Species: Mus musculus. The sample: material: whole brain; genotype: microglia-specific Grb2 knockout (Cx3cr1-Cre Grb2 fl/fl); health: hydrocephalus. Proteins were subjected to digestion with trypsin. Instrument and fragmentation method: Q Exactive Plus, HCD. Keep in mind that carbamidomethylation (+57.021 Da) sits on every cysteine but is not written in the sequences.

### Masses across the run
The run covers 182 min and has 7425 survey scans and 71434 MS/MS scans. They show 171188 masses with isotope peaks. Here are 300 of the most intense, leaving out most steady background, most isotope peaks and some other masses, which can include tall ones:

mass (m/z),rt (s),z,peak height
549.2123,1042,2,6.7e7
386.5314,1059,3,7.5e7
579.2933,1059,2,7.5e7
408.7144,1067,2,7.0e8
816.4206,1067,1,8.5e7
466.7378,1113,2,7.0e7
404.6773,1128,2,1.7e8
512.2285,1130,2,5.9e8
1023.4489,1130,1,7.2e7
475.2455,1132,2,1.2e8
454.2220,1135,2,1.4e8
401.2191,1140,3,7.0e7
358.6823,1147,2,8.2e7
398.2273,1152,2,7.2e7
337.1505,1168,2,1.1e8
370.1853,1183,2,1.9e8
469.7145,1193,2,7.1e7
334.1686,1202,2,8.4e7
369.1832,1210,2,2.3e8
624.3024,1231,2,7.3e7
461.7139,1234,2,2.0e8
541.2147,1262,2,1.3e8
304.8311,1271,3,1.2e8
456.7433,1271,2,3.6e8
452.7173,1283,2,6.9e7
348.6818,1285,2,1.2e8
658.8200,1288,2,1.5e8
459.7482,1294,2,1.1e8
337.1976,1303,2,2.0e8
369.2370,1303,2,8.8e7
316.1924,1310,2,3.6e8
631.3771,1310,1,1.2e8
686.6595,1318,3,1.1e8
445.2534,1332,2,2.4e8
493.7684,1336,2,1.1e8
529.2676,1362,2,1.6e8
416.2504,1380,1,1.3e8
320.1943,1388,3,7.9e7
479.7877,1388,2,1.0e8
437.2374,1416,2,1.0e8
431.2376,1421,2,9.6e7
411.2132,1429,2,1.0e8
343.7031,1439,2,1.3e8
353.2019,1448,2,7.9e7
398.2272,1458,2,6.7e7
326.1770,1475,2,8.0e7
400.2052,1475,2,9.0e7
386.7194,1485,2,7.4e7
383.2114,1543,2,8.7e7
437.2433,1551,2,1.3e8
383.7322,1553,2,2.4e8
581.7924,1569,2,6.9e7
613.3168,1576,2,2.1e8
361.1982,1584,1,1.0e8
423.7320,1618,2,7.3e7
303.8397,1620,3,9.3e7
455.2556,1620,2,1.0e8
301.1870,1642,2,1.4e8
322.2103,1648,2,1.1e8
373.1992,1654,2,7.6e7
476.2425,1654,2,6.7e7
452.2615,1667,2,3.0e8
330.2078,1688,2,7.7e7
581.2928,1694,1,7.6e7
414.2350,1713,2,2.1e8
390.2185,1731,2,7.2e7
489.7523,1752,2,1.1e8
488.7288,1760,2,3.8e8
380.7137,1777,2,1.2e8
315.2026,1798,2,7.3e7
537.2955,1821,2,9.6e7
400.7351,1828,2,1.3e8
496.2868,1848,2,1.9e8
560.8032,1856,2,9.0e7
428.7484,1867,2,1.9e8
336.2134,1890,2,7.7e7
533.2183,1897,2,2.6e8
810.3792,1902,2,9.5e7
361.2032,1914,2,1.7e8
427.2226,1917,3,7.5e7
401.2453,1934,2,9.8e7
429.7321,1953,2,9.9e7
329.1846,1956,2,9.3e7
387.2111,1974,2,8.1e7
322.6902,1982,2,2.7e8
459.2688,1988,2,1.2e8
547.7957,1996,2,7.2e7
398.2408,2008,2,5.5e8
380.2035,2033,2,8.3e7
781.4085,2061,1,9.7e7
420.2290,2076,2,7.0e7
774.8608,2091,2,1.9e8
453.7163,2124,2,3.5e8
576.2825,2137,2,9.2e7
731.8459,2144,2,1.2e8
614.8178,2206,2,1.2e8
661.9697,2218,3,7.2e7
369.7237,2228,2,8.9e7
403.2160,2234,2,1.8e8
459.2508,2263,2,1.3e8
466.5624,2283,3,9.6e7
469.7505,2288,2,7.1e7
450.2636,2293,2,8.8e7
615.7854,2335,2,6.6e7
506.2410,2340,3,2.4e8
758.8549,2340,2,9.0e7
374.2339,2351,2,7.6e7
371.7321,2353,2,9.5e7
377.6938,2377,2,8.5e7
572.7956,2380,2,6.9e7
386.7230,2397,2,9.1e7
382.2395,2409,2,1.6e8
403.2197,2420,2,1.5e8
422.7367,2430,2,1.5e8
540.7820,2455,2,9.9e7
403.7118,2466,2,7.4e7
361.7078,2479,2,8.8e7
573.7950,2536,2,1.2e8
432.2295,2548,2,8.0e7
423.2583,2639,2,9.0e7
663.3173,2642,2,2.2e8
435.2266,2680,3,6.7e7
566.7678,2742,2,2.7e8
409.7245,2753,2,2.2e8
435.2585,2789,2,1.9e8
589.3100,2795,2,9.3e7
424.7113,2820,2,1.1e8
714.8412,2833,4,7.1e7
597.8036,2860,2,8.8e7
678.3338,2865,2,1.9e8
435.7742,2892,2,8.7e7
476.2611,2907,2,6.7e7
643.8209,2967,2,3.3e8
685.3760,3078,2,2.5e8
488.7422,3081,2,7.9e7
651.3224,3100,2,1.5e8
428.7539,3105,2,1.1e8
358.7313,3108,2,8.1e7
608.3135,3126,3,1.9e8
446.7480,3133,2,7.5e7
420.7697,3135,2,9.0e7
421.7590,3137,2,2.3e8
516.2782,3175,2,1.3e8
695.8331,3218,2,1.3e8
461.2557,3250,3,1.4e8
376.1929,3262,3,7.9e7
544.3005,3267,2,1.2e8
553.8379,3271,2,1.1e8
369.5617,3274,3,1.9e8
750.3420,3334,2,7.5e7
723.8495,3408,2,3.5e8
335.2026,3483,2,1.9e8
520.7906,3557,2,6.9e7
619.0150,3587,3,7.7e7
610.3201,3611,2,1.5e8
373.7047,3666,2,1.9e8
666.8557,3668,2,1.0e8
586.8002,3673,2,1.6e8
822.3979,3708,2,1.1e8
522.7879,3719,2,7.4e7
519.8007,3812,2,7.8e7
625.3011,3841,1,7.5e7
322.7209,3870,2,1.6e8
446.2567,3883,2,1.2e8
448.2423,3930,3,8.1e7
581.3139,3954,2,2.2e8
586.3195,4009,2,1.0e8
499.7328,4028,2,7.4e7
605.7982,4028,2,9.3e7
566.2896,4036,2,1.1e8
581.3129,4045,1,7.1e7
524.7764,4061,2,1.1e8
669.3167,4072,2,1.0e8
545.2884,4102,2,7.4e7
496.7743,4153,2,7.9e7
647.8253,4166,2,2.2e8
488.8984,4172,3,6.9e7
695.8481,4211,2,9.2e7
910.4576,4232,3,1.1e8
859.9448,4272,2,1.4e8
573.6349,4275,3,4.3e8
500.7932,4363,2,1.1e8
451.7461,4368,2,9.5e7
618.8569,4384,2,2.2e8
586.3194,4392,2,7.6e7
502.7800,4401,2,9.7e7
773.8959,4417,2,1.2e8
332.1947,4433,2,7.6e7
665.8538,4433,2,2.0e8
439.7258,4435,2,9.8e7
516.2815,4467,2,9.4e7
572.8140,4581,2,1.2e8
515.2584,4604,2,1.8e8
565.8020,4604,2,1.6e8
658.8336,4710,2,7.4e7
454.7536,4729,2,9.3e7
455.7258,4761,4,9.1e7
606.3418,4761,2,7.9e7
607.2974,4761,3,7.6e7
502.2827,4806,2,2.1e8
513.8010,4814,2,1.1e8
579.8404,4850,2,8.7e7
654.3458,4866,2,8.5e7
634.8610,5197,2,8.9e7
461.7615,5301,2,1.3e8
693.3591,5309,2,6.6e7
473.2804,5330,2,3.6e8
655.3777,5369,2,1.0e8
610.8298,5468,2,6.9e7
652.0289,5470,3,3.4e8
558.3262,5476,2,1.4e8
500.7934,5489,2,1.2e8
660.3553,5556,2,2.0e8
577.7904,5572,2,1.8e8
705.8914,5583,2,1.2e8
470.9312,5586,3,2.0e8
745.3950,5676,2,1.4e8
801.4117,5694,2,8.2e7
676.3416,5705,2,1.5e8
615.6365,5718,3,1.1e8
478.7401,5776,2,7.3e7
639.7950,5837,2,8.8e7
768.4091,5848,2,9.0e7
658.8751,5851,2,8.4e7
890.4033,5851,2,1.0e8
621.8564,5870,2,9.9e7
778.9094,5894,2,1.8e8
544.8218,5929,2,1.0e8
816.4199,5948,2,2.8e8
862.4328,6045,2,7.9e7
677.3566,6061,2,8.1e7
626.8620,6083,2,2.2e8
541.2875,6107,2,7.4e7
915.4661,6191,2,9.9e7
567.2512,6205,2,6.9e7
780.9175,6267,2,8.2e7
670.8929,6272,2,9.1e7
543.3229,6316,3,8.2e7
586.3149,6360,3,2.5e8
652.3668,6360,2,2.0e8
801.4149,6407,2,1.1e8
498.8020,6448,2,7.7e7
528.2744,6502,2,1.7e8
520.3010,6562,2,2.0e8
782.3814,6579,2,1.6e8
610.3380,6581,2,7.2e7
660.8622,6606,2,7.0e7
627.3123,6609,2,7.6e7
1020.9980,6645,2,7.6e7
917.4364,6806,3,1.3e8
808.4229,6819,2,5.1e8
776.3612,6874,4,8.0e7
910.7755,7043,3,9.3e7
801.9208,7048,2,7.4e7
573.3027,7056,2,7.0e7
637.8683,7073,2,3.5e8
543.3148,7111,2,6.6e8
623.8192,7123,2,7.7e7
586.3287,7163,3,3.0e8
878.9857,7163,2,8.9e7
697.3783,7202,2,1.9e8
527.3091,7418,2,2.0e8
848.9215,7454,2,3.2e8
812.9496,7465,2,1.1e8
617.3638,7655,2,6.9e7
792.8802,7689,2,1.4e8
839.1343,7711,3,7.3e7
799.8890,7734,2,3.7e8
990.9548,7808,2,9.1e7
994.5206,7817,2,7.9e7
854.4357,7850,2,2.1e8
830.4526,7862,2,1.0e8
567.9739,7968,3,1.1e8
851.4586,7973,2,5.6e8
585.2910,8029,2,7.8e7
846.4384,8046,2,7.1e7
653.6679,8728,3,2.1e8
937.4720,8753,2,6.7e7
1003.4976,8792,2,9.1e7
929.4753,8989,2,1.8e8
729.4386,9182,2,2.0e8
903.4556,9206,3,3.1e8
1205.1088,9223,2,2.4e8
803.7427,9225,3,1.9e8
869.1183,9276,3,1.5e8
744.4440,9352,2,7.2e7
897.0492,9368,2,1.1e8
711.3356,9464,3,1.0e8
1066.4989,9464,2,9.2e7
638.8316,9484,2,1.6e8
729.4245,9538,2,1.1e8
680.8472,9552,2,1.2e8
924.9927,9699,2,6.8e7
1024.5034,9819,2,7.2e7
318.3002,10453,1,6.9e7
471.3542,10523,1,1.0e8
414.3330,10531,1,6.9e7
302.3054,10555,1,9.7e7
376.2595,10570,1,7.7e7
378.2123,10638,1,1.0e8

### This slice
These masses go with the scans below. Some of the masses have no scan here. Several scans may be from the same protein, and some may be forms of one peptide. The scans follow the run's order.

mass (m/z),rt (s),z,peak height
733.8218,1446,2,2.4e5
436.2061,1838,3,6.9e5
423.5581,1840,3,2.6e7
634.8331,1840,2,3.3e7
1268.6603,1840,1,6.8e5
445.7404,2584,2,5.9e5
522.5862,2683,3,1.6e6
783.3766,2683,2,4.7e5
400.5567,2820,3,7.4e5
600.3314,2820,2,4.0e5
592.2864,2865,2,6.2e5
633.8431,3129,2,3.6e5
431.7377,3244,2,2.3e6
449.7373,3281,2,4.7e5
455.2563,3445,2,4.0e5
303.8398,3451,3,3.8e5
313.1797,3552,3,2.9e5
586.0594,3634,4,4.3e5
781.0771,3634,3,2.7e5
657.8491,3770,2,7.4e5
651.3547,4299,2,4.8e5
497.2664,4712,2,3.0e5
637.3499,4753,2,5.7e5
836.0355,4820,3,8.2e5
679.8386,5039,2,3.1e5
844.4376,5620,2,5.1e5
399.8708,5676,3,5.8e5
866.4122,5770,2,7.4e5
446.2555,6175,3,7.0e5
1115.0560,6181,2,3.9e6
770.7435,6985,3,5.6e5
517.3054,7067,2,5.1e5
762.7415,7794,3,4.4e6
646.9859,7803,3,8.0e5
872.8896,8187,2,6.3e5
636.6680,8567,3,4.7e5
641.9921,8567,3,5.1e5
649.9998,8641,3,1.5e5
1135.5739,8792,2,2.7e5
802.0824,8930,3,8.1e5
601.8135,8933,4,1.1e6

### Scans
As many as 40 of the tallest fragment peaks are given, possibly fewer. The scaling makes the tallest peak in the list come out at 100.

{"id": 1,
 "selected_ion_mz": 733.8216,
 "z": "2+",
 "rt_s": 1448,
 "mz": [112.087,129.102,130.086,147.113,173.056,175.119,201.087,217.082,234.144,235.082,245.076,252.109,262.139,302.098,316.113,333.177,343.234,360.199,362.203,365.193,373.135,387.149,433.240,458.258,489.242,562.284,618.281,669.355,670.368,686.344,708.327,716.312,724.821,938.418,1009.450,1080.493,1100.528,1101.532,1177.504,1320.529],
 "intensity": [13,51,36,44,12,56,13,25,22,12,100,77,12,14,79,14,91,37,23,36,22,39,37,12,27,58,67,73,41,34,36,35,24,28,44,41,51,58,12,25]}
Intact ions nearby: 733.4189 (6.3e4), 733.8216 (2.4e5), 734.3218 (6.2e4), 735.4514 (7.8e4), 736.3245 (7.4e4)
Candidate: DEAAAATEPGAGAADK, carrying a sodium ion in place of a proton (+21.982 Da) at an undetermined site (confidence 0.90)
Protein: Myristoylated alanine-rich C-kinase substrate (Marcks, P26645)
Fragment ions: {"y1": 147.113, "y2": 262.139, "y3": 333.177, "y8": 686.344, "y10": 938.418, "y11": 1009.450, "y12": 1080.493, "b2": 245.076, "b3": 316.113, "b4": 387.149, "b15": 1320.529, "y1-H2O": 129.102, "y1-NH3": 130.086, "a2": 217.082, "prec-H2O 2+": 724.821}

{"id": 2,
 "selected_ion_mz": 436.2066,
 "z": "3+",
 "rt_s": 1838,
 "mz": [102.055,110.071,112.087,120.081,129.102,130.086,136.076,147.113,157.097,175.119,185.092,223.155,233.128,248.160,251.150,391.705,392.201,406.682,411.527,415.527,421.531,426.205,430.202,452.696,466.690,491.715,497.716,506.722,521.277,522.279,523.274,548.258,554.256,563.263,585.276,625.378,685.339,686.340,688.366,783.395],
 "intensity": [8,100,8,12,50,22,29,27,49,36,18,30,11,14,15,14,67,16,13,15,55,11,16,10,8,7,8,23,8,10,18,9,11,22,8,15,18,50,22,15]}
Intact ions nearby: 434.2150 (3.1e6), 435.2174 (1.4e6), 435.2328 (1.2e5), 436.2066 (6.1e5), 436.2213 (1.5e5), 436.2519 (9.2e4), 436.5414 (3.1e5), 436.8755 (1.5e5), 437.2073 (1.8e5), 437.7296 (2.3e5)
Candidate: TIDLCNNPMTK (confidence 0.20) or HIAEVSQEVTR with a calcium ion in place of two protons (+37.947 Da); the site is not settled (confidence 0.15)
Protein: UDP-glucose:glycoprotein glucosyltransferase 1 (Uggt1, Q6P5E4), if the peptide is right
Fragment ions (best match): {"y1": 147.113, "y2": 248.160, "y1-H2O": 129.102, "y1-NH3": 130.086, "y6-H2O": 686.340, "b5-H2O": 585.276, "prec-H2O 3+": 430.202}

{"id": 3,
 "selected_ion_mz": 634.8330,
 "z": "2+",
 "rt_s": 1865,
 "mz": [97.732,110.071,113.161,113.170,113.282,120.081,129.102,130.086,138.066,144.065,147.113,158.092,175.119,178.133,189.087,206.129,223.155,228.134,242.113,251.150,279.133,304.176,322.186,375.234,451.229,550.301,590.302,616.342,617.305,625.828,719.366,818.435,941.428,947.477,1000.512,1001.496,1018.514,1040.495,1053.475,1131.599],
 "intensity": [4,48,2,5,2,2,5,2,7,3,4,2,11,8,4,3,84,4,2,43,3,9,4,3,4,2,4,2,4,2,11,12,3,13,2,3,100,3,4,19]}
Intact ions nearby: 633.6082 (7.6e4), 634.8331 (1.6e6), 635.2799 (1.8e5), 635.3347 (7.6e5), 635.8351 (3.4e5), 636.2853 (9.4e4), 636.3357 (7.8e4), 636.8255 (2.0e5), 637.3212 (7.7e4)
Candidate: HIAEVSQEVTR (confidence 0.99)
Protein: Syntaxin-binding protein 1 (Stxbp1, O08599)
Fragment ions: {"y1": 175.119, "y3": 375.234, "y6": 719.366, "y7": 818.435, "y8": 947.477, "y9": 1018.514, "y10": 1131.599, "b2": 251.150, "b3": 322.186, "b4": 451.229, "b5": 550.301, "y1-NH3": 158.092, "y9-H2O": 1000.512, "y9-NH3": 1001.496, "b3-H2O": 304.176, "a2": 223.155, "prec-H2O 2+": 625.828, "immonium H": 110.071}

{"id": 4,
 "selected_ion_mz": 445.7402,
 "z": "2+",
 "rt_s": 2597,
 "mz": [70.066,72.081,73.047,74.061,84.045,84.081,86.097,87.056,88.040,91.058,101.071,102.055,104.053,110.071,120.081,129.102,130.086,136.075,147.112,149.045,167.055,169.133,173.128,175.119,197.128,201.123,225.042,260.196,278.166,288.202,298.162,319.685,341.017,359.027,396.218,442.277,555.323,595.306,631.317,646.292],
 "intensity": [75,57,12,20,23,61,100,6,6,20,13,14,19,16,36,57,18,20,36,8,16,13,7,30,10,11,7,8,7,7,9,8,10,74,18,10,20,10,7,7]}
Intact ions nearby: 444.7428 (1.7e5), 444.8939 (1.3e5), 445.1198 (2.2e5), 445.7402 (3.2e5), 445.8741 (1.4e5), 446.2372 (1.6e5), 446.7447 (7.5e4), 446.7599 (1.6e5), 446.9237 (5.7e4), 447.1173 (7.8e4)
Candidate: FSTPSPVR (confidence 0.90)
Protein: Cartilage acidic protein 1 (Crtac1, Q8R555)
Fragment ions: {"y1": 175.119, "y5": 555.323, "y5 2+": 278.166, "y6-H2O 2+": 319.685, "immonium P": 70.066, "immonium V": 72.081, "immonium T": 74.061, "immonium F": 120.081}

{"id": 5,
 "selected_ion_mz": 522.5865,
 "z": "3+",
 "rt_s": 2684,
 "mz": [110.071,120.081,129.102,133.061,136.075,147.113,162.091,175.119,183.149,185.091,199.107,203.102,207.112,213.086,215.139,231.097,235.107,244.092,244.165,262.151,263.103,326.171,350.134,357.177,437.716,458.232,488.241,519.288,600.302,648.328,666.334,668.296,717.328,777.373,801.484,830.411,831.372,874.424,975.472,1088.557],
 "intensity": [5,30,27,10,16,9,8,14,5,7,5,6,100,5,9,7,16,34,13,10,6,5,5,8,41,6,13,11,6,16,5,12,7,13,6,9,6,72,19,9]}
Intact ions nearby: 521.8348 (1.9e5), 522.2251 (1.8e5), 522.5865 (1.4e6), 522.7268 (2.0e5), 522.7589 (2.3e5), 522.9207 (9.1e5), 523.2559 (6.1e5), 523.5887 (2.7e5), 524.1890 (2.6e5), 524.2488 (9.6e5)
Candidate: SFDQLTPEESKER (confidence 0.99)
Protein: Calumenin (Calu, O35887)
Fragment ions: {"y1": 175.119, "y4": 519.288, "y5": 648.328, "y6": 777.373, "y7": 874.424, "y7 2+": 437.716, "y8": 975.472, "y8 2+": 488.241, "y9": 1088.557, "b2": 235.107, "b3": 350.134, "y10-NH3 2+": 600.302, "a2": 207.112, "int. TP": 199.107, "int. LT": 215.139, "int. DQ": 244.092, "int. FD": 263.103, "int. DQL": 357.177, "immonium F": 120.081}

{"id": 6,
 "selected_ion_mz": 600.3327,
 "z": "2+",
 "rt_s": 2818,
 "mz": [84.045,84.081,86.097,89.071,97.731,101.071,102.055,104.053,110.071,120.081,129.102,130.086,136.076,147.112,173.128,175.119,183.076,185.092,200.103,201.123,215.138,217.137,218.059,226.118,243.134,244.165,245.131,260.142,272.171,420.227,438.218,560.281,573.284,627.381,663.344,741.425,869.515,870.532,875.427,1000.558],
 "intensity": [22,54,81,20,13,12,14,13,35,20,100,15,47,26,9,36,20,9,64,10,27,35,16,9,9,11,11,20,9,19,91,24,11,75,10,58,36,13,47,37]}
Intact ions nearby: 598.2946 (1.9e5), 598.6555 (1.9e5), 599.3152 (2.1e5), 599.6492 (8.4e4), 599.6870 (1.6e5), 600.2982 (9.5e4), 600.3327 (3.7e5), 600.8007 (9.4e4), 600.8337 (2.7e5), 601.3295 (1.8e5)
Candidate: AQMKNPILER (confidence 0.99)
Protein: Syntaxin-binding protein 1 (Stxbp1, O08599)
Fragment ions: {"y1": 175.119, "y5": 627.381, "y6": 741.425, "y7": 869.515, "y8": 1000.558, "b2": 200.103, "b5": 573.284, "b2-NH3": 183.076, "immonium E-H2O": 84.045, "immonium K-NH3": 84.081, "immonium L/I": 86.097, "immonium Q": 101.071, "immonium E": 102.055, "immonium M": 104.053}

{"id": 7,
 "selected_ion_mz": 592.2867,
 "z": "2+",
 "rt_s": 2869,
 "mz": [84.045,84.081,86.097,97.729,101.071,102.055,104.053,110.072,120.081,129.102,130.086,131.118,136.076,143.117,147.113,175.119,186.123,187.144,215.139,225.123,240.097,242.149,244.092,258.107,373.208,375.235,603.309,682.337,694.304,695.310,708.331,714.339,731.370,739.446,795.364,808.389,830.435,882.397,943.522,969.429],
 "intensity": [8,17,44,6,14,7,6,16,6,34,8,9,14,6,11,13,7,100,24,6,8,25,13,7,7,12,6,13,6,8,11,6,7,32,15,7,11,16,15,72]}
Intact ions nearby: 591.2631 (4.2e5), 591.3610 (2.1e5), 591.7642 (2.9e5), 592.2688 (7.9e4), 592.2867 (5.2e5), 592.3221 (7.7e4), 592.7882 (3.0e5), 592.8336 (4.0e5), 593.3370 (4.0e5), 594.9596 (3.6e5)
Candidate: TLSSSSMDLSR (confidence 0.99)
Protein: Kinesin light chain (Klc2, Q91YS4)
Fragment ions: {"y1": 175.119, "y3": 375.235, "y6": 708.331, "y7": 795.364, "y8": 882.397, "y9": 969.429, "b2": 215.139, "b7": 694.304, "a2": 187.144, "immonium L/I": 86.097, "immonium M": 104.053}
Further peaks fit a co-eluting peptide: LQLVQAGQAEK (2+), giving y1 147.113, b2 242.149, y6 603.309, y7 731.370, y8 830.435, y9 943.522

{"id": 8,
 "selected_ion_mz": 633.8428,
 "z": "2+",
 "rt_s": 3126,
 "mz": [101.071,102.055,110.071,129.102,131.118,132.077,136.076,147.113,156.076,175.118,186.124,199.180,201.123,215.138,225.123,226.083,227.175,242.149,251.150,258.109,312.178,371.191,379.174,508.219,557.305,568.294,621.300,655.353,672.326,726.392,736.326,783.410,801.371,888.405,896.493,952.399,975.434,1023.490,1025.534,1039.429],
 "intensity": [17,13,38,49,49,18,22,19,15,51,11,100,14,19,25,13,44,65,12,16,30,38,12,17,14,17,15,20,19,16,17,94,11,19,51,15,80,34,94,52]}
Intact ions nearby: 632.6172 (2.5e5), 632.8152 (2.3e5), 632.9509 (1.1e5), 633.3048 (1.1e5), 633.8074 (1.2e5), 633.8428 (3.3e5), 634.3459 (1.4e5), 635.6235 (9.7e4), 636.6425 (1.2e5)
Candidate: LQELGATLEHR (confidence 0.99)
Protein: Thiamine-triphosphatase (Thtpa, Q8JZL3)
Fragment ions: {"y1": 175.118, "y2": 312.178, "y5": 655.353, "y6": 726.392, "y7": 783.410, "y8": 896.493, "y9": 1025.534, "b2": 242.149, "b3": 371.191, "y10-H2O 2+": 568.294, "b2-NH3": 225.123, "int. TL": 215.138, "int. QE": 258.109, "immonium Q": 101.071, "immonium E": 102.055, "immonium H": 110.071}

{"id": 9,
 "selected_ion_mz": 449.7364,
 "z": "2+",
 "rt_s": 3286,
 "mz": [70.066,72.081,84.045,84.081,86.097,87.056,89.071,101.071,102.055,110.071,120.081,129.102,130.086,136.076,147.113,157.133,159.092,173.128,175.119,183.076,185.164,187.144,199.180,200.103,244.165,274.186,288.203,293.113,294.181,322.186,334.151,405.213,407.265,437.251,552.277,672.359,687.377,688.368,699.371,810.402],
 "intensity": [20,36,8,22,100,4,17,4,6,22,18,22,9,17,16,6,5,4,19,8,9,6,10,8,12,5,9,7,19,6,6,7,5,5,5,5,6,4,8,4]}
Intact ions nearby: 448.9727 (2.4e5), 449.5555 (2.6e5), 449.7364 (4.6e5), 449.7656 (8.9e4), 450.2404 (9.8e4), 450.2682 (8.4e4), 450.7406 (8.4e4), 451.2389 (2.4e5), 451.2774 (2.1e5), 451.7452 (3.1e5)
Candidate: AQEYIFK (confidence 0.98)
Protein: Dedicator of cytokinesis protein 4 (Dock4, P59764)
Fragment ions: {"y1": 147.113, "y2": 294.181, "y3": 407.265, "y5": 699.371, "b2": 200.103, "y1-H2O": 129.102, "y1-NH3": 130.086, "y6-NH3": 810.402, "y6-H2O 2+": 405.213, "b2-NH3": 183.076, "int. EY": 293.113, "immonium E-H2O": 84.045, "immonium K-NH3": 84.081, "immonium L/I": 86.097, "immonium Q": 101.071, "immonium E": 102.055, "immonium F": 120.081, "immonium Y": 136.076}

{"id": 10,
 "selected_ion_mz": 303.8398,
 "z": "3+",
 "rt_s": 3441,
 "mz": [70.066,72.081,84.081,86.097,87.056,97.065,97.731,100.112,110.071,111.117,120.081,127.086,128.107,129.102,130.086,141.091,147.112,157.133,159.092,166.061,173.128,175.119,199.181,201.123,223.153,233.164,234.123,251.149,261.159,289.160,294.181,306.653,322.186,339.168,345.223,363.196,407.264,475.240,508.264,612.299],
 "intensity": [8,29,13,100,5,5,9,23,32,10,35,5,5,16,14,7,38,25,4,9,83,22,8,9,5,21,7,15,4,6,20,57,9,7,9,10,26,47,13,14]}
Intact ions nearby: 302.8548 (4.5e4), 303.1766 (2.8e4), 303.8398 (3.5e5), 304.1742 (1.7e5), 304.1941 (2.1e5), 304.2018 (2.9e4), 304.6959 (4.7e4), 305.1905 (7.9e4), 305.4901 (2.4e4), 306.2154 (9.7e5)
Candidate: ALLHWNR (confidence 0.99)
Protein: Protein sel-1 homolog 1 (Sel1l, Q9Z2G6)
Fragment ions: {"y1": 175.119, "y2": 289.160, "y3": 475.240, "y4": 612.299, "y4 2+": 306.653, "y5 2+": 363.196, "a2": 157.133, "int. LH-CO": 223.153, "int. LH": 251.149, "immonium L/I": 86.097, "immonium N": 87.056, "immonium H": 110.071, "immonium W": 159.092}

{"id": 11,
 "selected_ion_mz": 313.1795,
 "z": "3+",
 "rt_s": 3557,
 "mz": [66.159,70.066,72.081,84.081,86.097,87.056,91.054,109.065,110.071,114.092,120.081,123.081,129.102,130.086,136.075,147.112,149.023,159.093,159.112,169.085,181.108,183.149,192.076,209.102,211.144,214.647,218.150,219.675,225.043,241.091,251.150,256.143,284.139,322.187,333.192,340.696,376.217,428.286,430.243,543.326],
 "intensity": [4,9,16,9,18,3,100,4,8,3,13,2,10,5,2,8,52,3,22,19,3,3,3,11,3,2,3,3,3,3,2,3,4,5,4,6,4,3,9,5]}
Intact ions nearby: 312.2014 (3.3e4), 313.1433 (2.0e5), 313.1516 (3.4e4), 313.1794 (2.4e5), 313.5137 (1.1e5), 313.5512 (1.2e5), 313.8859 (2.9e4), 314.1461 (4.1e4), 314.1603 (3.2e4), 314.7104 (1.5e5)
Candidate: SVAHLPWK (confidence 0.99)
Protein: Lipid scramblase CLPTM1L (Clptm1l, Q8BXA5)
Fragment ions: {"y1": 147.112, "y2": 333.192, "y3": 430.243, "y4": 543.326, "y5 2+": 340.696, "y6 2+": 376.217, "y1-H2O": 129.102, "y1-NH3": 130.086, "a2": 159.112, "int. AHL": 322.187, "immonium P": 70.066, "immonium V": 72.081, "immonium K-NH3": 84.081, "immonium L/I": 86.097, "immonium H": 110.071, "immonium W": 159.093}

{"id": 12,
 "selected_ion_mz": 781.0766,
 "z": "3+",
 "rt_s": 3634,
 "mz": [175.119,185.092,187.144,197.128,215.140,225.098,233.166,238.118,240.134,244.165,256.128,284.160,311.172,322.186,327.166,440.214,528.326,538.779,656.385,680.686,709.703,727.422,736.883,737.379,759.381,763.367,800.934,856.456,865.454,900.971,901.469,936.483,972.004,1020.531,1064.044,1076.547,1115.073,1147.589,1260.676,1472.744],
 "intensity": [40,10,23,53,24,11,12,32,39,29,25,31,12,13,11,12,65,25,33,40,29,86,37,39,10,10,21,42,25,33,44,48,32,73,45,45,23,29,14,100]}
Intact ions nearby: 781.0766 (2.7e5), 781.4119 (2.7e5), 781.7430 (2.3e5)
Candidate: LTSPAAAEKPDLAGYEAQGARPK (confidence 0.99)
Protein: G-protein-signaling modulator 1 (Gpsm1, Q6IR34)
Fragment ions: {"y2": 244.165, "y5": 528.326, "y6": 656.385, "y7": 727.422, "y8": 856.456, "y10": 1076.547, "y10 2+": 538.779, "y11": 1147.589, "y12": 1260.676, "y14": 1472.744, "y14 2+": 736.883, "y15 2+": 800.934, "y16 2+": 865.454, "y17 2+": 900.971, "y18 2+": 936.483, "y19 2+": 972.004, "y20 2+": 1020.531, "y20 3+": 680.686, "y21 2+": 1064.044, "y21 3+": 709.703, "b2": 215.140, "b2-H2O": 197.128, "b3-H2O": 284.160, "a2": 187.144, "int. SP": 185.092, "int. SPA-H2O": 238.118, "int. PAA": 240.134, "int. SPA": 256.128, "int. PAAA": 311.172, "int. SPAA": 327.166, "int. PAAAE": 440.214, "y14 2+ 13C": 737.379, "y17 2+ 13C": 901.469}

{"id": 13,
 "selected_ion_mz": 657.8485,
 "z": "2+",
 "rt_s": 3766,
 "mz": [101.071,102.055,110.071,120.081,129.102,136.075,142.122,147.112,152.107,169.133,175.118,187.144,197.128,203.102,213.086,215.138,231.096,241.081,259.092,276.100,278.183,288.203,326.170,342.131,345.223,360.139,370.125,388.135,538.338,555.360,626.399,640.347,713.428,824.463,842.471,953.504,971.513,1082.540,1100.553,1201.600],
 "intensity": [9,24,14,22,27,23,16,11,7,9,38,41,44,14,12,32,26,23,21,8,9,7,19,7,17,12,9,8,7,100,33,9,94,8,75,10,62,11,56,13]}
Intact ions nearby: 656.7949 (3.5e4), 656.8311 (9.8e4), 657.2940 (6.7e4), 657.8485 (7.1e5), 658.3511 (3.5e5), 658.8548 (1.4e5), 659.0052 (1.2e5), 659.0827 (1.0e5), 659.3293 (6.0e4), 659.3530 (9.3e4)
Candidate: LTEEESAPIGIR (confidence 0.99)
Protein: Immunoglobulin superfamily member 3 (Igsf3, Q6ZQA6)
Fragment ions: {"y1": 175.118, "y2": 288.203, "y3": 345.223, "y5": 555.360, "y6": 626.399, "y7": 713.428, "y8": 842.471, "y9": 971.513, "y10": 1100.553, "y11": 1201.600, "b2": 215.138, "y5-NH3": 538.338, "y8-H2O": 824.463, "y9-H2O": 953.504, "y10-H2O": 1082.540, "b2-H2O": 197.128, "b3-H2O": 326.170, "a2": 187.144, "int. TE-CO": 203.102, "int. TE-H2O": 213.086, "int. TE": 231.096, "int. EE-H2O": 241.081, "int. EE": 259.092, "int. TEE-H2O": 342.131, "int. TEE": 360.139, "int. EEE-H2O": 370.125, "int. EEE": 388.135, "immonium E": 102.055}

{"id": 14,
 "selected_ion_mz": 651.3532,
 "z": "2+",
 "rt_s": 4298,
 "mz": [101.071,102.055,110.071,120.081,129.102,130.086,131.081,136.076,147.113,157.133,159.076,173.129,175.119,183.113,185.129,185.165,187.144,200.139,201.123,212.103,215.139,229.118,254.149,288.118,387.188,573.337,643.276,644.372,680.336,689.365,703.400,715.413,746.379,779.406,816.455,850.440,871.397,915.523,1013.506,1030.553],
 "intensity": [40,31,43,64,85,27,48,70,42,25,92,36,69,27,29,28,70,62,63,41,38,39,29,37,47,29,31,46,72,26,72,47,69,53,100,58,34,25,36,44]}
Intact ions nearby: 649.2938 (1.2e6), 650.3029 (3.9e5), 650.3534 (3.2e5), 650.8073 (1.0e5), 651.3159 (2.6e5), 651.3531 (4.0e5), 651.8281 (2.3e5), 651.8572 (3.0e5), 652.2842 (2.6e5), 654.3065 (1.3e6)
Candidate: ASIDVTAAAQNIK (confidence 0.90)
Protein: Integrin alpha-6 (Itga6, Q61739)
Fragment ions: {"y1": 147.113, "y5": 573.337, "y6": 644.372, "y7": 715.413, "y8": 816.455, "y9": 915.523, "y10": 1030.553, "b2": 159.076, "b4": 387.188, "y1-H2O": 129.102, "y1-NH3": 130.086, "b3-H2O": 254.149, "a2": 131.081, "immonium Q": 101.071}

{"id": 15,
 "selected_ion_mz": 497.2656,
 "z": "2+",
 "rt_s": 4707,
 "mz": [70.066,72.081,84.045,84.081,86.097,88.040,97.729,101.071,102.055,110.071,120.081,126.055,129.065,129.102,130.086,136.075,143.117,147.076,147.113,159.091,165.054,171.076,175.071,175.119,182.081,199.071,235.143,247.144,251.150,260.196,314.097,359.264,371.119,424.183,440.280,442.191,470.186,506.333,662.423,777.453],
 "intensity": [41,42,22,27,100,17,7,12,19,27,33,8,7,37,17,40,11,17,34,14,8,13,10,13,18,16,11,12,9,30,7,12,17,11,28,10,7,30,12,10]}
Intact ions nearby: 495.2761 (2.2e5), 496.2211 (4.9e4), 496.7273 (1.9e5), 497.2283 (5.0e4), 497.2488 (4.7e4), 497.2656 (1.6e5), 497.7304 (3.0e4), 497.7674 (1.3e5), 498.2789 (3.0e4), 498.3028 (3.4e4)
Candidate: ESDGVFVLK (confidence 0.99)
Protein: Immunoglobulin superfamily member 3 (Igsf3, Q6ZQA6)
Fragment ions: {"y1": 147.113, "y2": 260.196, "y3": 359.264, "y4": 506.333, "y6": 662.423, "y7": 777.453, "y1-H2O": 129.102, "y1-NH3": 130.086, "b2-H2O": 199.071, "b3-H2O": 314.097, "b4-H2O": 371.119, "b5-H2O": 470.186, "a1": 102.055, "int. VF": 247.144, "immonium V": 72.081, "immonium E-H2O": 84.045, "immonium K-NH3": 84.081, "immonium L/I": 86.097, "immonium D": 88.040, "immonium F": 120.081}

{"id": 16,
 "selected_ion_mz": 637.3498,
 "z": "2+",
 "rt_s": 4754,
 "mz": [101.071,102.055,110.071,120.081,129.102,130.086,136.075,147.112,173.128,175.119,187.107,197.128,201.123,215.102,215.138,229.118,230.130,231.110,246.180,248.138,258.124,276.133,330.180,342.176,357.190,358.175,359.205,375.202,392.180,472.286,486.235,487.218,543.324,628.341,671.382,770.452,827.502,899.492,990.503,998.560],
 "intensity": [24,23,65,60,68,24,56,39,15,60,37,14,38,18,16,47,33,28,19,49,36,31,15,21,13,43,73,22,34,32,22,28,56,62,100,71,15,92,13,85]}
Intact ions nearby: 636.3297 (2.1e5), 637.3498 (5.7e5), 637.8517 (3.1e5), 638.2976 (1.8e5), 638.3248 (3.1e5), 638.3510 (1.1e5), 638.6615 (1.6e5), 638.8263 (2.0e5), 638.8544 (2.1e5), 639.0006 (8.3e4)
Candidate: QFVEVQALPSR (confidence 0.99)
Protein: Isoform 2 of Leucine-rich repeat LGI family member 2 (Lgi2, Q8K4Z0-2) (or a close relative)
Fragment ions: {"y1": 175.119, "y3": 359.205, "y4": 472.286, "y5": 543.324, "y6": 671.382, "y7": 770.452, "y8": 899.492, "y9": 998.560, "b2": 276.133, "b3": 375.202, "y3-NH3": 342.176, "b2-H2O": 258.124, "b3-H2O": 357.190, "b3-NH3": 358.175, "b4-H2O": 486.235, "b4-NH3": 487.218, "a1": 101.071, "a2": 248.138, "prec-H2O 2+": 628.341, "int. VE-CO": 201.123, "int. VE": 229.118, "immonium E": 102.055, "immonium F": 120.081}

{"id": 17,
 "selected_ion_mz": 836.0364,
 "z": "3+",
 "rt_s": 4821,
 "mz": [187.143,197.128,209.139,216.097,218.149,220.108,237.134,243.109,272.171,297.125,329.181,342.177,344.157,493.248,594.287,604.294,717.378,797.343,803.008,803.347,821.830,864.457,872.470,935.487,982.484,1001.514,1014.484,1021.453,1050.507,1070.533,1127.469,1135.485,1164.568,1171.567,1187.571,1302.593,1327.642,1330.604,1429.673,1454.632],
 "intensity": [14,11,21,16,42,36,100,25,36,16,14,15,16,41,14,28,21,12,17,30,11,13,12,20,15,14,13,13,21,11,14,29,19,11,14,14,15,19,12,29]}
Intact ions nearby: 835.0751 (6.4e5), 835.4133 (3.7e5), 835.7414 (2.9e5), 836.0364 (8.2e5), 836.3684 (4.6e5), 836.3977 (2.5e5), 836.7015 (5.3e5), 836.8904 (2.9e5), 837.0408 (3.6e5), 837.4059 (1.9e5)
Candidate: VHNDAQNFDYDHDAFLGAEEAK (confidence 0.90)
Protein: Calumenin (Calu, O35887)
Fragment ions: {"y2": 218.149, "y6": 604.294, "y7": 717.378, "y9": 935.487, "y10": 1050.507, "y11": 1187.571, "y11 2+": 594.287, "y12": 1302.593, "y20 2+": 1135.485, "y21 3+": 803.008, "b2": 237.134, "b14 2+": 821.830, "y3-H2O": 329.181, "a2": 209.139, "int. QN": 243.109, "y21 3+ 13C": 803.347}

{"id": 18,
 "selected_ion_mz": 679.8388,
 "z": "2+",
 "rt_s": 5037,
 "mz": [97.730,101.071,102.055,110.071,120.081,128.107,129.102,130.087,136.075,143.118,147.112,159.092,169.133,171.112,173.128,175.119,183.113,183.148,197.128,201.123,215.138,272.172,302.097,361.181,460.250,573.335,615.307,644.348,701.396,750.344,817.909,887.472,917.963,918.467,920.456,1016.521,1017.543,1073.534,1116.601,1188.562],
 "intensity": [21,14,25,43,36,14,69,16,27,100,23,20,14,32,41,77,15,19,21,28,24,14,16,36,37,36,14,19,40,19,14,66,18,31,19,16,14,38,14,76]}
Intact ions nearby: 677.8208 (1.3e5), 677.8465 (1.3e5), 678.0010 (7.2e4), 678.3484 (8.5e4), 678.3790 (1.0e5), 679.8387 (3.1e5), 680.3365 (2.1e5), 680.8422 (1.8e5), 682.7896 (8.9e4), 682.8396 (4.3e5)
Candidate: AVDGEWQIVGER (confidence 0.99)
Protein: Immunoglobulin superfamily member 3 (Igsf3, Q6ZQA6)
Fragment ions: {"y1": 175.119, "y3": 361.181, "y4": 460.250, "y5": 573.335, "y6": 701.396, "y7": 887.472, "y8": 1016.521, "y9": 1073.534, "y10": 1188.562, "b2": 171.112, "a2": 143.118, "int. DGE": 302.097, "immonium Q": 101.071, "immonium E": 102.055, "immonium W": 159.092}

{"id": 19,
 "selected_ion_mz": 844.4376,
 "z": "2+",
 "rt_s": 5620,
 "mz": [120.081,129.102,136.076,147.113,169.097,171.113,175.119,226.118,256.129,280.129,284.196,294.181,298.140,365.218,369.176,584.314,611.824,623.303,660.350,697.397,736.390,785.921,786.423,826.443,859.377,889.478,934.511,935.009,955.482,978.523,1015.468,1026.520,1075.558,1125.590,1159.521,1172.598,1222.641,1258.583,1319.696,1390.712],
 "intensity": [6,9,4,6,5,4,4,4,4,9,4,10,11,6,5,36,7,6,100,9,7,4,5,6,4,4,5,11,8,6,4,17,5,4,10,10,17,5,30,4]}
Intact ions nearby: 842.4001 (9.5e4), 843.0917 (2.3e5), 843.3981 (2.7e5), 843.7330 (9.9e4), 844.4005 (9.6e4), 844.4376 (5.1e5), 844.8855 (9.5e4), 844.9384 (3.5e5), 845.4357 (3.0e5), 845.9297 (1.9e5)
Candidate: [Acetyl]-ASPAPPVAEELPGPASR (confidence 0.99)
Protein: G-protein-signaling modulator 1 (Gpsm1, Q6IR34)
Fragment ions: {"y1": 175.119, "y6": 584.314, "y7": 697.397, "y8": 826.443, "y9": 955.482, "y10": 1026.520, "y11": 1125.590, "y12": 1222.641, "y12 2+": 611.824, "y13": 1319.696, "y13 2+": 660.350, "b3": 298.140, "b4": 369.176, "b3-H2O": 280.129, "int. PA": 169.097, "int. VA": 171.113, "int. GPA": 226.118, "int. SPA": 256.129, "int. PPV": 294.181, "int. APPV": 365.218, "int. PPVAEE": 623.303}

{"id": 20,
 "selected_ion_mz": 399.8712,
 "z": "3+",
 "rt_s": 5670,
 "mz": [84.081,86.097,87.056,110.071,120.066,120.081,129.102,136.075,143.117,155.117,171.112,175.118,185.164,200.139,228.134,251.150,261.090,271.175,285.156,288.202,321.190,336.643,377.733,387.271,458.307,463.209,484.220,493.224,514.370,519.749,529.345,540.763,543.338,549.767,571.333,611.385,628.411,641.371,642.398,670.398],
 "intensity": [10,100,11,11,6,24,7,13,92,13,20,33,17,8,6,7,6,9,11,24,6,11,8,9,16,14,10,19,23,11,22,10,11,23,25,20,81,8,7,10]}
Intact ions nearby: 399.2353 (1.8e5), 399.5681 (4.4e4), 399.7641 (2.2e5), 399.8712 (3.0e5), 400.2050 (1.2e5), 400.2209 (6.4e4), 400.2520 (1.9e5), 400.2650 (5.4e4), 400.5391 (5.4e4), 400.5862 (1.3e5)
Candidate: VLVVDQLSMR with a calcium ion in place of two protons (+37.947 Da) (unlocalised) (confidence 0.25)
Protein: Syntaxin-binding protein 1 (Stxbp1, O08599), if the peptide is right
Fragment ions: {"y1": 175.118, "y8 2+": 493.224, "y9 2+": 549.767, "y8-H2O 2+": 484.220, "y9-H2O 2+": 540.763, "a2": 185.164, "immonium L/I": 86.097}

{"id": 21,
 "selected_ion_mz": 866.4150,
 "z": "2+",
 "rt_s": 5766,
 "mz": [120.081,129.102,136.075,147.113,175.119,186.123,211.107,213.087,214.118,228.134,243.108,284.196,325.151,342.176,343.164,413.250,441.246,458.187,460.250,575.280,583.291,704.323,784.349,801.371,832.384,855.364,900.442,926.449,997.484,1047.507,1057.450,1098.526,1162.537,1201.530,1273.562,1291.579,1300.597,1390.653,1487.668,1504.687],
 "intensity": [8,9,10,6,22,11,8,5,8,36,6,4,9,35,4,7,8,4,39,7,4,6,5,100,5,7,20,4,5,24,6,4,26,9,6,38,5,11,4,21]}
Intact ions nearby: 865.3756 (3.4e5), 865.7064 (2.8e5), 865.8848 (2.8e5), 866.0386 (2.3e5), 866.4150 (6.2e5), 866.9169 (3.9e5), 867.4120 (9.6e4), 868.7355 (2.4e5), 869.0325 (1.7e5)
Candidate: VQNVEDFVPEDGLDR (confidence 0.99)
Protein: Rab-like protein 6 (Rabl6, Q5U3K5)
Fragment ions: {"y1": 175.119, "y4": 460.250, "y5": 575.280, "y6": 704.323, "y7": 801.371, "y8": 900.442, "y9": 1047.507, "y10": 1162.537, "y11": 1291.579, "y12": 1390.653, "y13": 1504.687, "b2": 228.134, "b3": 342.176, "b4": 441.246, "b7": 832.384, "y7-NH3": 784.349, "y11-H2O": 1273.562, "y13-NH3": 1487.668, "b2-NH3": 211.107, "b3-NH3": 325.151, "a4": 413.250, "int. NV-CO": 186.123, "int. NV": 214.118, "int. QN": 243.108, "int. NVE": 343.164, "int. NVED": 458.187, "immonium F": 120.081}

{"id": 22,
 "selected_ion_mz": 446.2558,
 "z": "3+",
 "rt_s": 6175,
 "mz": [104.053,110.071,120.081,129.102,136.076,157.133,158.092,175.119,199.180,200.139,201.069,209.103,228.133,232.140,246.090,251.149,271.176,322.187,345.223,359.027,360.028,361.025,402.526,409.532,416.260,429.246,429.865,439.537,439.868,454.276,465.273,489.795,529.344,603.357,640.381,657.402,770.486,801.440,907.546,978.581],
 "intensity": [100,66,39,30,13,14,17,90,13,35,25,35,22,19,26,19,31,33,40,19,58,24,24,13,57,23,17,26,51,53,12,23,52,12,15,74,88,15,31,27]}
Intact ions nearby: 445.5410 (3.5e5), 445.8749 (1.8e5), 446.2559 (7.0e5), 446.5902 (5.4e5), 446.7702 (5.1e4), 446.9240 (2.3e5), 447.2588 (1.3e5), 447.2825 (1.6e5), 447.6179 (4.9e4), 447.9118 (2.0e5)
Candidate: MNIAHLQLALGR (confidence 0.99)
Protein: G-protein-signaling modulator 1 (Gpsm1, Q6IR34)
Fragment ions: {"y1": 175.119, "y2": 232.140, "y3": 345.223, "y4": 416.260, "y5": 529.344, "y6": 657.402, "y7": 770.486, "y8": 907.546, "y8 2+": 454.276, "y9": 978.581, "y9 2+": 489.795, "y11 2+": 603.357, "b2": 246.090, "y1-NH3": 158.092, "y6-NH3": 640.381, "int. NI-CO": 200.139, "int. AH": 209.103, "int. NI": 228.133, "int. HL": 251.149, "int. IAH": 322.187, "immonium M": 104.053, "immonium H": 110.071}

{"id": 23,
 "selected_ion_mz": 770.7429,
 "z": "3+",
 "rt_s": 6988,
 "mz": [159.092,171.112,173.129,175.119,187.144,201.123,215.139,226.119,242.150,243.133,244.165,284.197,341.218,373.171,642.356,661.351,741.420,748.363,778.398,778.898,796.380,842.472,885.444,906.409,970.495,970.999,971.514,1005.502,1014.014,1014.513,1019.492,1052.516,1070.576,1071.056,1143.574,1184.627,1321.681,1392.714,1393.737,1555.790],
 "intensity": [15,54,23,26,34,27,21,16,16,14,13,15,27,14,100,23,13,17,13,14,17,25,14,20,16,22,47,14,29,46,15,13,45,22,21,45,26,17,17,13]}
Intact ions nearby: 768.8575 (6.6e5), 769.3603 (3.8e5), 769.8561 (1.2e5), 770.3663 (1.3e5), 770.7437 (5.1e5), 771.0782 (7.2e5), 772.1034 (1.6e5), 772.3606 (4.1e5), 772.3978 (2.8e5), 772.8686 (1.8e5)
Candidate: VALSGLDVYAHNVETVPELQR (confidence 0.99)
Protein: Lipoyl synthase, mitochondrial (Lias, Q99M04)
Fragment ions: {"y1": 175.119, "y5": 642.356, "y6": 741.420, "y7": 842.472, "y8": 971.514, "y9": 1070.576, "y10": 1184.627, "y11": 1321.681, "y11 2+": 661.351, "y12": 1392.714, "y13": 1555.790, "y13 2+": 778.398, "y15 2+": 885.444, "y17 2+": 970.495, "y18 2+": 1014.014, "b2": 171.112, "b3": 284.197, "y18-NH3 2+": 1005.502, "int. LS-CO": 173.129, "int. LS": 201.123, "int. EL-CO": 215.139, "int. LQ": 242.150, "int. EL": 243.133, "int. SGLD": 373.171, "y13 2+ 13C": 778.898, "y17 2+ 13C": 970.999, "y18 2+ 13C": 1014.513}

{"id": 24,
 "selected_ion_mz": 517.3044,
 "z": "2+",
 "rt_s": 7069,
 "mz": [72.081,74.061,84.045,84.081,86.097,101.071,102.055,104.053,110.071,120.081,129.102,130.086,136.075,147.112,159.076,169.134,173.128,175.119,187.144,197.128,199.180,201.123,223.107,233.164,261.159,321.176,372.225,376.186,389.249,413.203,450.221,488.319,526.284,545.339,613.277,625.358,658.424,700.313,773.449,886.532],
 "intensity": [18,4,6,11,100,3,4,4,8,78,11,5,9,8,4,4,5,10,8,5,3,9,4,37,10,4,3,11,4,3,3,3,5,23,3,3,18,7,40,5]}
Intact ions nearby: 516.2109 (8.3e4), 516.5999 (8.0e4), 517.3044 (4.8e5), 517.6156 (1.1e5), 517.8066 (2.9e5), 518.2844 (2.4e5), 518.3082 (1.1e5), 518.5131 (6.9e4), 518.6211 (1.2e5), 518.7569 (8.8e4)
Candidate: FLDLGVTLR (confidence 0.99)
Protein: Sterile alpha motif domain-containing protein 14 (Samd14, Q8K070)
Fragment ions: {"y1": 175.119, "y3": 389.249, "y4": 488.319, "y5": 545.339, "y6": 658.424, "y7": 773.449, "y8": 886.532, "b2": 261.159, "b3": 376.186, "y3-NH3": 372.225, "a2": 233.164, "int. VT-CO": 173.128, "int. VT": 201.123, "immonium V": 72.081, "immonium T": 74.061, "immonium L/I": 86.097, "immonium F": 120.081}

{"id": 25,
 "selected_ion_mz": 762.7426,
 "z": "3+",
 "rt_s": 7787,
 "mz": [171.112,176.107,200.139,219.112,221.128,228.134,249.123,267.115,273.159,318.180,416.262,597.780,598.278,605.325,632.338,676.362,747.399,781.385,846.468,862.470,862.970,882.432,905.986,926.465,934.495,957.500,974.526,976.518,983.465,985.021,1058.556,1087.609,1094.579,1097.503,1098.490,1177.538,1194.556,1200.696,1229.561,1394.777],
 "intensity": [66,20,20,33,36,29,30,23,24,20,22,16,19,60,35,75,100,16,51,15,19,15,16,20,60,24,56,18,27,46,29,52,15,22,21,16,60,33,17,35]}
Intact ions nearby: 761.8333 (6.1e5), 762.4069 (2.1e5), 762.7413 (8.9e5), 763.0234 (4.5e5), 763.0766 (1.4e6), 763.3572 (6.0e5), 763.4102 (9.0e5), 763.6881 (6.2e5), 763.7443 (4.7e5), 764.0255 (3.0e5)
Candidate: VAFTGSTEVGHLIQVAAGSSNLK (confidence 0.99)
Protein: Aldehyde dehydrogenase, mitochondrial (Aldh2, P47738)
Fragment ions: {"y6": 605.325, "y7": 676.362, "y8": 747.399, "y9": 846.468, "y10": 974.526, "y11": 1087.609, "y12": 1200.696, "y14": 1394.777, "y17 2+": 862.470, "y18 2+": 905.986, "y19 2+": 934.495, "y20 2+": 985.021, "y21 2+": 1058.556, "b2": 171.112, "b3": 318.180, "y10-NH3": 957.500, "int. QV-CO": 200.139, "int. AF": 219.112, "int. FT-CO": 221.128, "int. QV": 228.134, "int. FT": 249.123, "y17 2+ 13C": 862.970}

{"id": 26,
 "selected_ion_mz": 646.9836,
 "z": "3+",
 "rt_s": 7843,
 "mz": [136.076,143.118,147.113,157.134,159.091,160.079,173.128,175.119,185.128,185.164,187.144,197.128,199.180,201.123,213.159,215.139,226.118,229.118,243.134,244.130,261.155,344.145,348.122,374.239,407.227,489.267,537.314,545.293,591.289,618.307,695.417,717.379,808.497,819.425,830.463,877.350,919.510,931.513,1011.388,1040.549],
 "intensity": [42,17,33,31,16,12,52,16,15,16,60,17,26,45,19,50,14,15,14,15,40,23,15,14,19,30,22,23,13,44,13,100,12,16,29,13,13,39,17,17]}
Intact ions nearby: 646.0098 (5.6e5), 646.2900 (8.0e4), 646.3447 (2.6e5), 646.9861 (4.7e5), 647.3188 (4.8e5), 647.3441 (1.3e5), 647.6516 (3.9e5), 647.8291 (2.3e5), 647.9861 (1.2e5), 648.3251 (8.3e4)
Candidate: MTDIM[Oxidation]TEGITIVEDINK (confidence 0.95) or M[Oxidation]TDIMTEGITIVEDINK (confidence 0.05)
Protein: Syntaxin-binding protein 1 (Stxbp1, O08599)
Fragment ions (best match): {"y1": 147.113, "y2": 261.155, "y3": 374.239, "y4": 489.267, "y5": 618.307, "y6": 717.379, "y7": 830.463, "y8": 931.513, "b3": 348.122, "y2-NH3": 244.130, "b8-H2O": 877.350, "int. VED": 344.145}

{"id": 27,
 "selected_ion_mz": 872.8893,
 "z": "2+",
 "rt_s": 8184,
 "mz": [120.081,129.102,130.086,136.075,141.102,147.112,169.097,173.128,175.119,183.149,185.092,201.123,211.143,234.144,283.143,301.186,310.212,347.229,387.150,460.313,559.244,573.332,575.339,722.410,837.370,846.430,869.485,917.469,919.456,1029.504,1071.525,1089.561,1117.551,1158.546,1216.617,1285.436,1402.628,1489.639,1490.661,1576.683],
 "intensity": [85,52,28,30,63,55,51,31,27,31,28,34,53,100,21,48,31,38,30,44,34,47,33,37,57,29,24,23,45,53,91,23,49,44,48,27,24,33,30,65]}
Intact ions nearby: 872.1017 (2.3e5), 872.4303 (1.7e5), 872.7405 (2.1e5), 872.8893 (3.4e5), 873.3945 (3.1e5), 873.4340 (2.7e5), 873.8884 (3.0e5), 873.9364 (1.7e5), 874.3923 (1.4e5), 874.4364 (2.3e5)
Candidate: APSSDEECFFDLLSK (confidence 0.99)
Protein: G-protein-signaling modulator 1 (Gpsm1, Q6IR34)
Fragment ions: {"y1": 147.112, "y2": 234.144, "y3": 347.229, "y4": 460.313, "y5": 575.339, "y6": 722.410, "y7": 869.485, "y8": 1029.504, "y9": 1158.546, "y11": 1402.628, "y12": 1489.639, "y13": 1576.683, "y14 2+": 837.370, "b2": 169.097, "y1-H2O": 129.102, "y1-NH3": 130.086, "a2": 141.102, "int. LS-CO": 173.128, "int. PS": 185.092, "int. LS": 201.123, "int. PSSD": 387.150, "immonium F": 120.081}

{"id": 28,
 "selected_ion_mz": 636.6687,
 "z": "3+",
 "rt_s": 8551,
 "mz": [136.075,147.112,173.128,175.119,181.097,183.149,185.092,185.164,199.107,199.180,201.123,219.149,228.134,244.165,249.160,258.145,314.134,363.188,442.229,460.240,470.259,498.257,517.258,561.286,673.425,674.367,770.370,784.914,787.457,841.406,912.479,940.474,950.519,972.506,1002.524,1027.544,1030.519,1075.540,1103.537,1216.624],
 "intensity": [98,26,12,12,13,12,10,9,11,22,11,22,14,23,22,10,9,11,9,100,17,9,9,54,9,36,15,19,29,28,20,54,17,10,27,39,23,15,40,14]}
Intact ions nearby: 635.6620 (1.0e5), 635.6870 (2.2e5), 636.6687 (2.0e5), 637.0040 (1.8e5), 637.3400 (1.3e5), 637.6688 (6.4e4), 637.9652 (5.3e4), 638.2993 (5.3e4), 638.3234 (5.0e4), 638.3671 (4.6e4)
Candidate: EPLPSLEAVYLITPSEK and a sodium ion in place of a proton (+21.982 Da), position not fixed by the fragments (confidence 0.90)
Protein: Syntaxin-binding protein 1 (Stxbp1, O08599)
Fragment ions: {"y1": 147.112, "y3": 363.188, "y4": 460.240, "y5": 561.286, "y6": 674.367, "y7": 787.457, "y8": 950.519, "y14 2+": 784.914, "y2-H2O": 258.145, "y4-H2O": 442.229, "b7-H2O": 770.370, "b8-H2O": 841.406, "b9-H2O": 940.474, "b10-H2O": 1103.537, "b11-H2O": 1216.624, "a2": 199.107, "int. SL-CO": 173.128, "int. PS": 185.092, "int. SL": 201.123, "int. PSE": 314.134, "immonium Y": 136.075}

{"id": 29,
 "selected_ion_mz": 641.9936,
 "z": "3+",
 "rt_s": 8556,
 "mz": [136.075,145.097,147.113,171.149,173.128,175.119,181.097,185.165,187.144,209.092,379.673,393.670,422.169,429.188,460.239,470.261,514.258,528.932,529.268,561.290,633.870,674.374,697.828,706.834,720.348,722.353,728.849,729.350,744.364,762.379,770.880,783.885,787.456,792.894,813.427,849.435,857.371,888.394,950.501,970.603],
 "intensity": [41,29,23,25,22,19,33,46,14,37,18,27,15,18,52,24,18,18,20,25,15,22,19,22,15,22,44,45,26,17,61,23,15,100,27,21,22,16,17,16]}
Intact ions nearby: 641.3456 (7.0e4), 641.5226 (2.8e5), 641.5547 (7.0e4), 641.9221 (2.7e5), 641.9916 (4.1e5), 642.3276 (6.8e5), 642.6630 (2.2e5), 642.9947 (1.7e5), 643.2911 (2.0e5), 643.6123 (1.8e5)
Compared with scan 28, the neutral mass is about 15.97 Da heavier. The peaks in common include that scan's y1, y4, y5, y6 and y7. Moved by the same mass, divided by the ion's charge: that scan's y14 2+ to 792.894.
Candidate: EPLPSLEAVYLITPSEK plus a calcium ion in place of two protons (+37.947 Da), site not determined (confidence 0.90)
Protein: Syntaxin-binding protein 1 (Stxbp1, O08599)
Fragment ions: {"y1": 147.113, "y4": 460.239, "y5": 561.290, "y6": 674.374, "y7": 787.456, "y13 2+": 744.364, "y14 2+": 792.894, "y14 3+": 528.932, "y15 2+": 849.435, "y14-H2O 2+": 783.885, "b2-H2O": 209.092, "b8-H2O": 857.371, "immonium Y": 136.075, "y14 3+ 13C": 529.268}

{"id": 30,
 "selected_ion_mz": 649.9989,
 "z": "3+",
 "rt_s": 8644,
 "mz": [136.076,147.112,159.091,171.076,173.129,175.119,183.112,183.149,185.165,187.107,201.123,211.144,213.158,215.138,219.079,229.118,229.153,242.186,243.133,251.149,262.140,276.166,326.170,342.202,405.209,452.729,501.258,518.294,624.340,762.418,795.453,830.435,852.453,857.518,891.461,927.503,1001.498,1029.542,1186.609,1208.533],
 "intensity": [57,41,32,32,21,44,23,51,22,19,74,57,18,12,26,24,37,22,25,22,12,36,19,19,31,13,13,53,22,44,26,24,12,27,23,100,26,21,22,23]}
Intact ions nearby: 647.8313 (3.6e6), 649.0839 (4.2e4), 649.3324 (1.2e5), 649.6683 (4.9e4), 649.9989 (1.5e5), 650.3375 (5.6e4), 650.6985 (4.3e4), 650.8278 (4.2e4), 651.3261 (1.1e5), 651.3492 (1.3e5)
Candidate: WTPIIKDIMEDTIEDK via the M+1 peak (confidence 0.65)
Protein: Syntaxin-binding protein 1 (Stxbp1, O08599), if the peptide is right
Fragment ions: {"y1": 147.112, "y2": 262.140, "y10": 1208.533, "y14 2+": 830.435, "immonium W": 159.091}

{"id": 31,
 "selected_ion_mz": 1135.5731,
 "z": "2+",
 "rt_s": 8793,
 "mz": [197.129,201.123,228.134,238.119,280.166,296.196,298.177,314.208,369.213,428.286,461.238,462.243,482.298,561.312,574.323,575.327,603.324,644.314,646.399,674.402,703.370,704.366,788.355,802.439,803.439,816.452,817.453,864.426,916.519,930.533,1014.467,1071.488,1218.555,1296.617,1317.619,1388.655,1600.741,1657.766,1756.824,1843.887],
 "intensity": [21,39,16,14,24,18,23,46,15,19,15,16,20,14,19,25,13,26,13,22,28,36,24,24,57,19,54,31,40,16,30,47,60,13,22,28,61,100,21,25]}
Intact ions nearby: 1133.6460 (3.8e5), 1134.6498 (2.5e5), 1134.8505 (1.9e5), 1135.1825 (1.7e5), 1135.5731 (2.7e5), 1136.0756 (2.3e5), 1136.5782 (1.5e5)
Candidate: TVLLSVGPDAVFGPEGSPWEGR (confidence 0.99)
Protein: Immunoglobulin superfamily member 3 (Igsf3, Q6ZQA6)
Fragment ions: {"y5": 644.314, "y9": 1014.467, "y10": 1071.488, "y11": 1218.555, "y12": 1317.619, "y13": 1388.655, "y15": 1600.741, "y16": 1657.766, "y17": 1756.824, "y18": 1843.887, "b2": 201.123, "b3": 314.208, "b3-H2O": 296.196}

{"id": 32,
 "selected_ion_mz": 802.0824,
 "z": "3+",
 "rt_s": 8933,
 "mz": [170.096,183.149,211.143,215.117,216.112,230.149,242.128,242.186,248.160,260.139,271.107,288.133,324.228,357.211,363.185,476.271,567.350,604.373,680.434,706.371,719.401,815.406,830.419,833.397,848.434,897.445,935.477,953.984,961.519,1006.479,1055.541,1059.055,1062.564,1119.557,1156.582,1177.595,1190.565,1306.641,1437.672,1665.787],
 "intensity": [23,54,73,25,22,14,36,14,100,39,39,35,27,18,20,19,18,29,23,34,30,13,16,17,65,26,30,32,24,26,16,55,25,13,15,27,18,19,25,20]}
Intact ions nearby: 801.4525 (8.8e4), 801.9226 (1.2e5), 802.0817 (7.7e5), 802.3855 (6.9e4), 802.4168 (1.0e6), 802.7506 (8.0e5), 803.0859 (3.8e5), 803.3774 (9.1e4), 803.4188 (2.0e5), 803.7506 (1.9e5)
Candidate: WTPIIKDIMEDTIEDKLDTK (confidence 0.99)
Protein: Syntaxin-binding protein 1 (Stxbp1, O08599)
Fragment ions: {"y2": 248.160, "y3": 363.185, "y4": 476.271, "y7": 848.434, "y8": 961.519, "y9": 1062.564, "y10": 1177.595, "y11": 1306.641, "y12": 1437.672, "y14": 1665.787, "y14 2+": 833.397, "y15 2+": 897.445, "y16 2+": 953.984, "y18 2+": 1059.055, "y18 3+": 706.371, "b2": 288.133, "y2-H2O": 230.149, "y7-H2O": 830.419, "a2": 260.139, "int. PI-CO": 183.149, "int. PI": 211.143, "int. IK": 242.186, "int. PII": 324.228, "int. IKD": 357.211, "int. PIIKD": 567.350, "int. PIIKDI": 680.434}

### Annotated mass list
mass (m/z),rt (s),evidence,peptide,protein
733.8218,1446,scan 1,"DEAAAATEPGAGAADK, carrying a sodium ion in place of a proton (+21.982 Da) at an undetermined site",Marcks
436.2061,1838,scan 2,TIDLCNNPMTK (only a guess),"Uggt1, if the peptide is right"
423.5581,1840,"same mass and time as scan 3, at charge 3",HIAEVSQEVTR,Stxbp1
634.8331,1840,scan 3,HIAEVSQEVTR,Stxbp1
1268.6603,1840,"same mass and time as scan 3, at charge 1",HIAEVSQEVTR,Stxbp1
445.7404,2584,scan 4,FSTPSPVR,Crtac1
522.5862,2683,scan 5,SFDQLTPEESKER,Calu
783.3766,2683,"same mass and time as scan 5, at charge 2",SFDQLTPEESKER,Calu
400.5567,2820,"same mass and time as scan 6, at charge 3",AQMKNPILER,Stxbp1
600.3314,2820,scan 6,AQMKNPILER,Stxbp1
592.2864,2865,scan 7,TLSSSSMDLSR,Klc2
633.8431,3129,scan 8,LQELGATLEHR,Thtpa
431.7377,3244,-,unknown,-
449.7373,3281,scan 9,AQEYIFK,Dock4
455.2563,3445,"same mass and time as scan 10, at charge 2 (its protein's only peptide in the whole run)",ALLHWNR,Sel1l (rests on one peptide)
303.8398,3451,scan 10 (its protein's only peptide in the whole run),ALLHWNR,Sel1l (rests on one peptide)
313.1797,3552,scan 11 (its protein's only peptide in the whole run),SVAHLPWK,Clptm1l (rests on one peptide)
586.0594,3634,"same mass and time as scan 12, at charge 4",LTSPAAAEKPDLAGYEAQGARPK,Gpsm1
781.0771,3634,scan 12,LTSPAAAEKPDLAGYEAQGARPK,Gpsm1
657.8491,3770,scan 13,LTEEESAPIGIR,Igsf3
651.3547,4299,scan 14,ASIDVTAAAQNIK,Itga6
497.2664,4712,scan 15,ESDGVFVLK,Igsf3
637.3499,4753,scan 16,QFVEVQALPSR,Lgi2 (or a close relative)
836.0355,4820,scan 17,VHNDAQNFDYDHDAFLGAEEAK,Calu
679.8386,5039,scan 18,AVDGEWQIVGER,Igsf3
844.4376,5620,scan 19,[Acetyl]-ASPAPPVAEELPGPASR,Gpsm1
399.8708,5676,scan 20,VLVVDQLSMR with a calcium ion in place of two protons (+37.947 Da) (unlocalised) (only a guess),"Stxbp1, if the peptide is right"
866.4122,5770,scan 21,VQNVEDFVPEDGLDR,Rabl6
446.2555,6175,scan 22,MNIAHLQLALGR,Gpsm1
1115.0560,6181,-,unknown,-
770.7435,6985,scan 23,VALSGLDVYAHNVETVPELQR,Lias
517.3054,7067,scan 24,FLDLGVTLR,Samd14
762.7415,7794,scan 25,VAFTGSTEVGHLIQVAAGSSNLK,Aldh2
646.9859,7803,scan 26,MTDIM[Oxidation]TEGITIVEDINK (site uncertain),Stxbp1
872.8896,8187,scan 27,APSSDEECFFDLLSK,Gpsm1
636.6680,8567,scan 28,"EPLPSLEAVYLITPSEK and a sodium ion in place of a proton (+21.982 Da), position not fixed by the fragments",Stxbp1
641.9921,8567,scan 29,"EPLPSLEAVYLITPSEK plus a calcium ion in place of two protons (+37.947 Da), site not determined",Stxbp1
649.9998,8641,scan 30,WTPIIKDIMEDTIEDK via the M+1 peak (uncertain),"Stxbp1, if the peptide is right"
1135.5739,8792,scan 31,TVLLSVGPDAVFGPEGSPWEGR,Igsf3
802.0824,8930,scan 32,WTPIIKDIMEDTIEDKLDTK,Stxbp1
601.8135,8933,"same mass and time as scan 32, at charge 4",WTPIIKDIMEDTIEDKLDTK,Stxbp1

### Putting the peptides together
- Scans 3, 6, 26, 28, 29 and 32: 5 peptides of Syntaxin-binding protein 1 (Stxbp1, O08599). These scans cover residues 47-63, 66-82, 162-171, 295-305 and 478-497 of its 594 residues. Scans 20 and 30 may belong here too.
- Scans 5 and 17: 2 peptides of Calumenin (Calu, O35887). These scans cover residues 38-72 of its 315 residues.
- Scans 12, 19, 22 and 27: 4 peptides of G-protein-signaling modulator 1 (Gpsm1, Q6IR34). These scans cover residues 2-18, 370-404 and 488-502 of its 673 residues.
- Scans 13, 15, 18 and 31: 4 peptides of Immunoglobulin superfamily member 3 (Igsf3, Q6ZQA6). These scans cover residues 354-362, 519-530, 1031-1052 and 1096-1107 of its 1194 residues.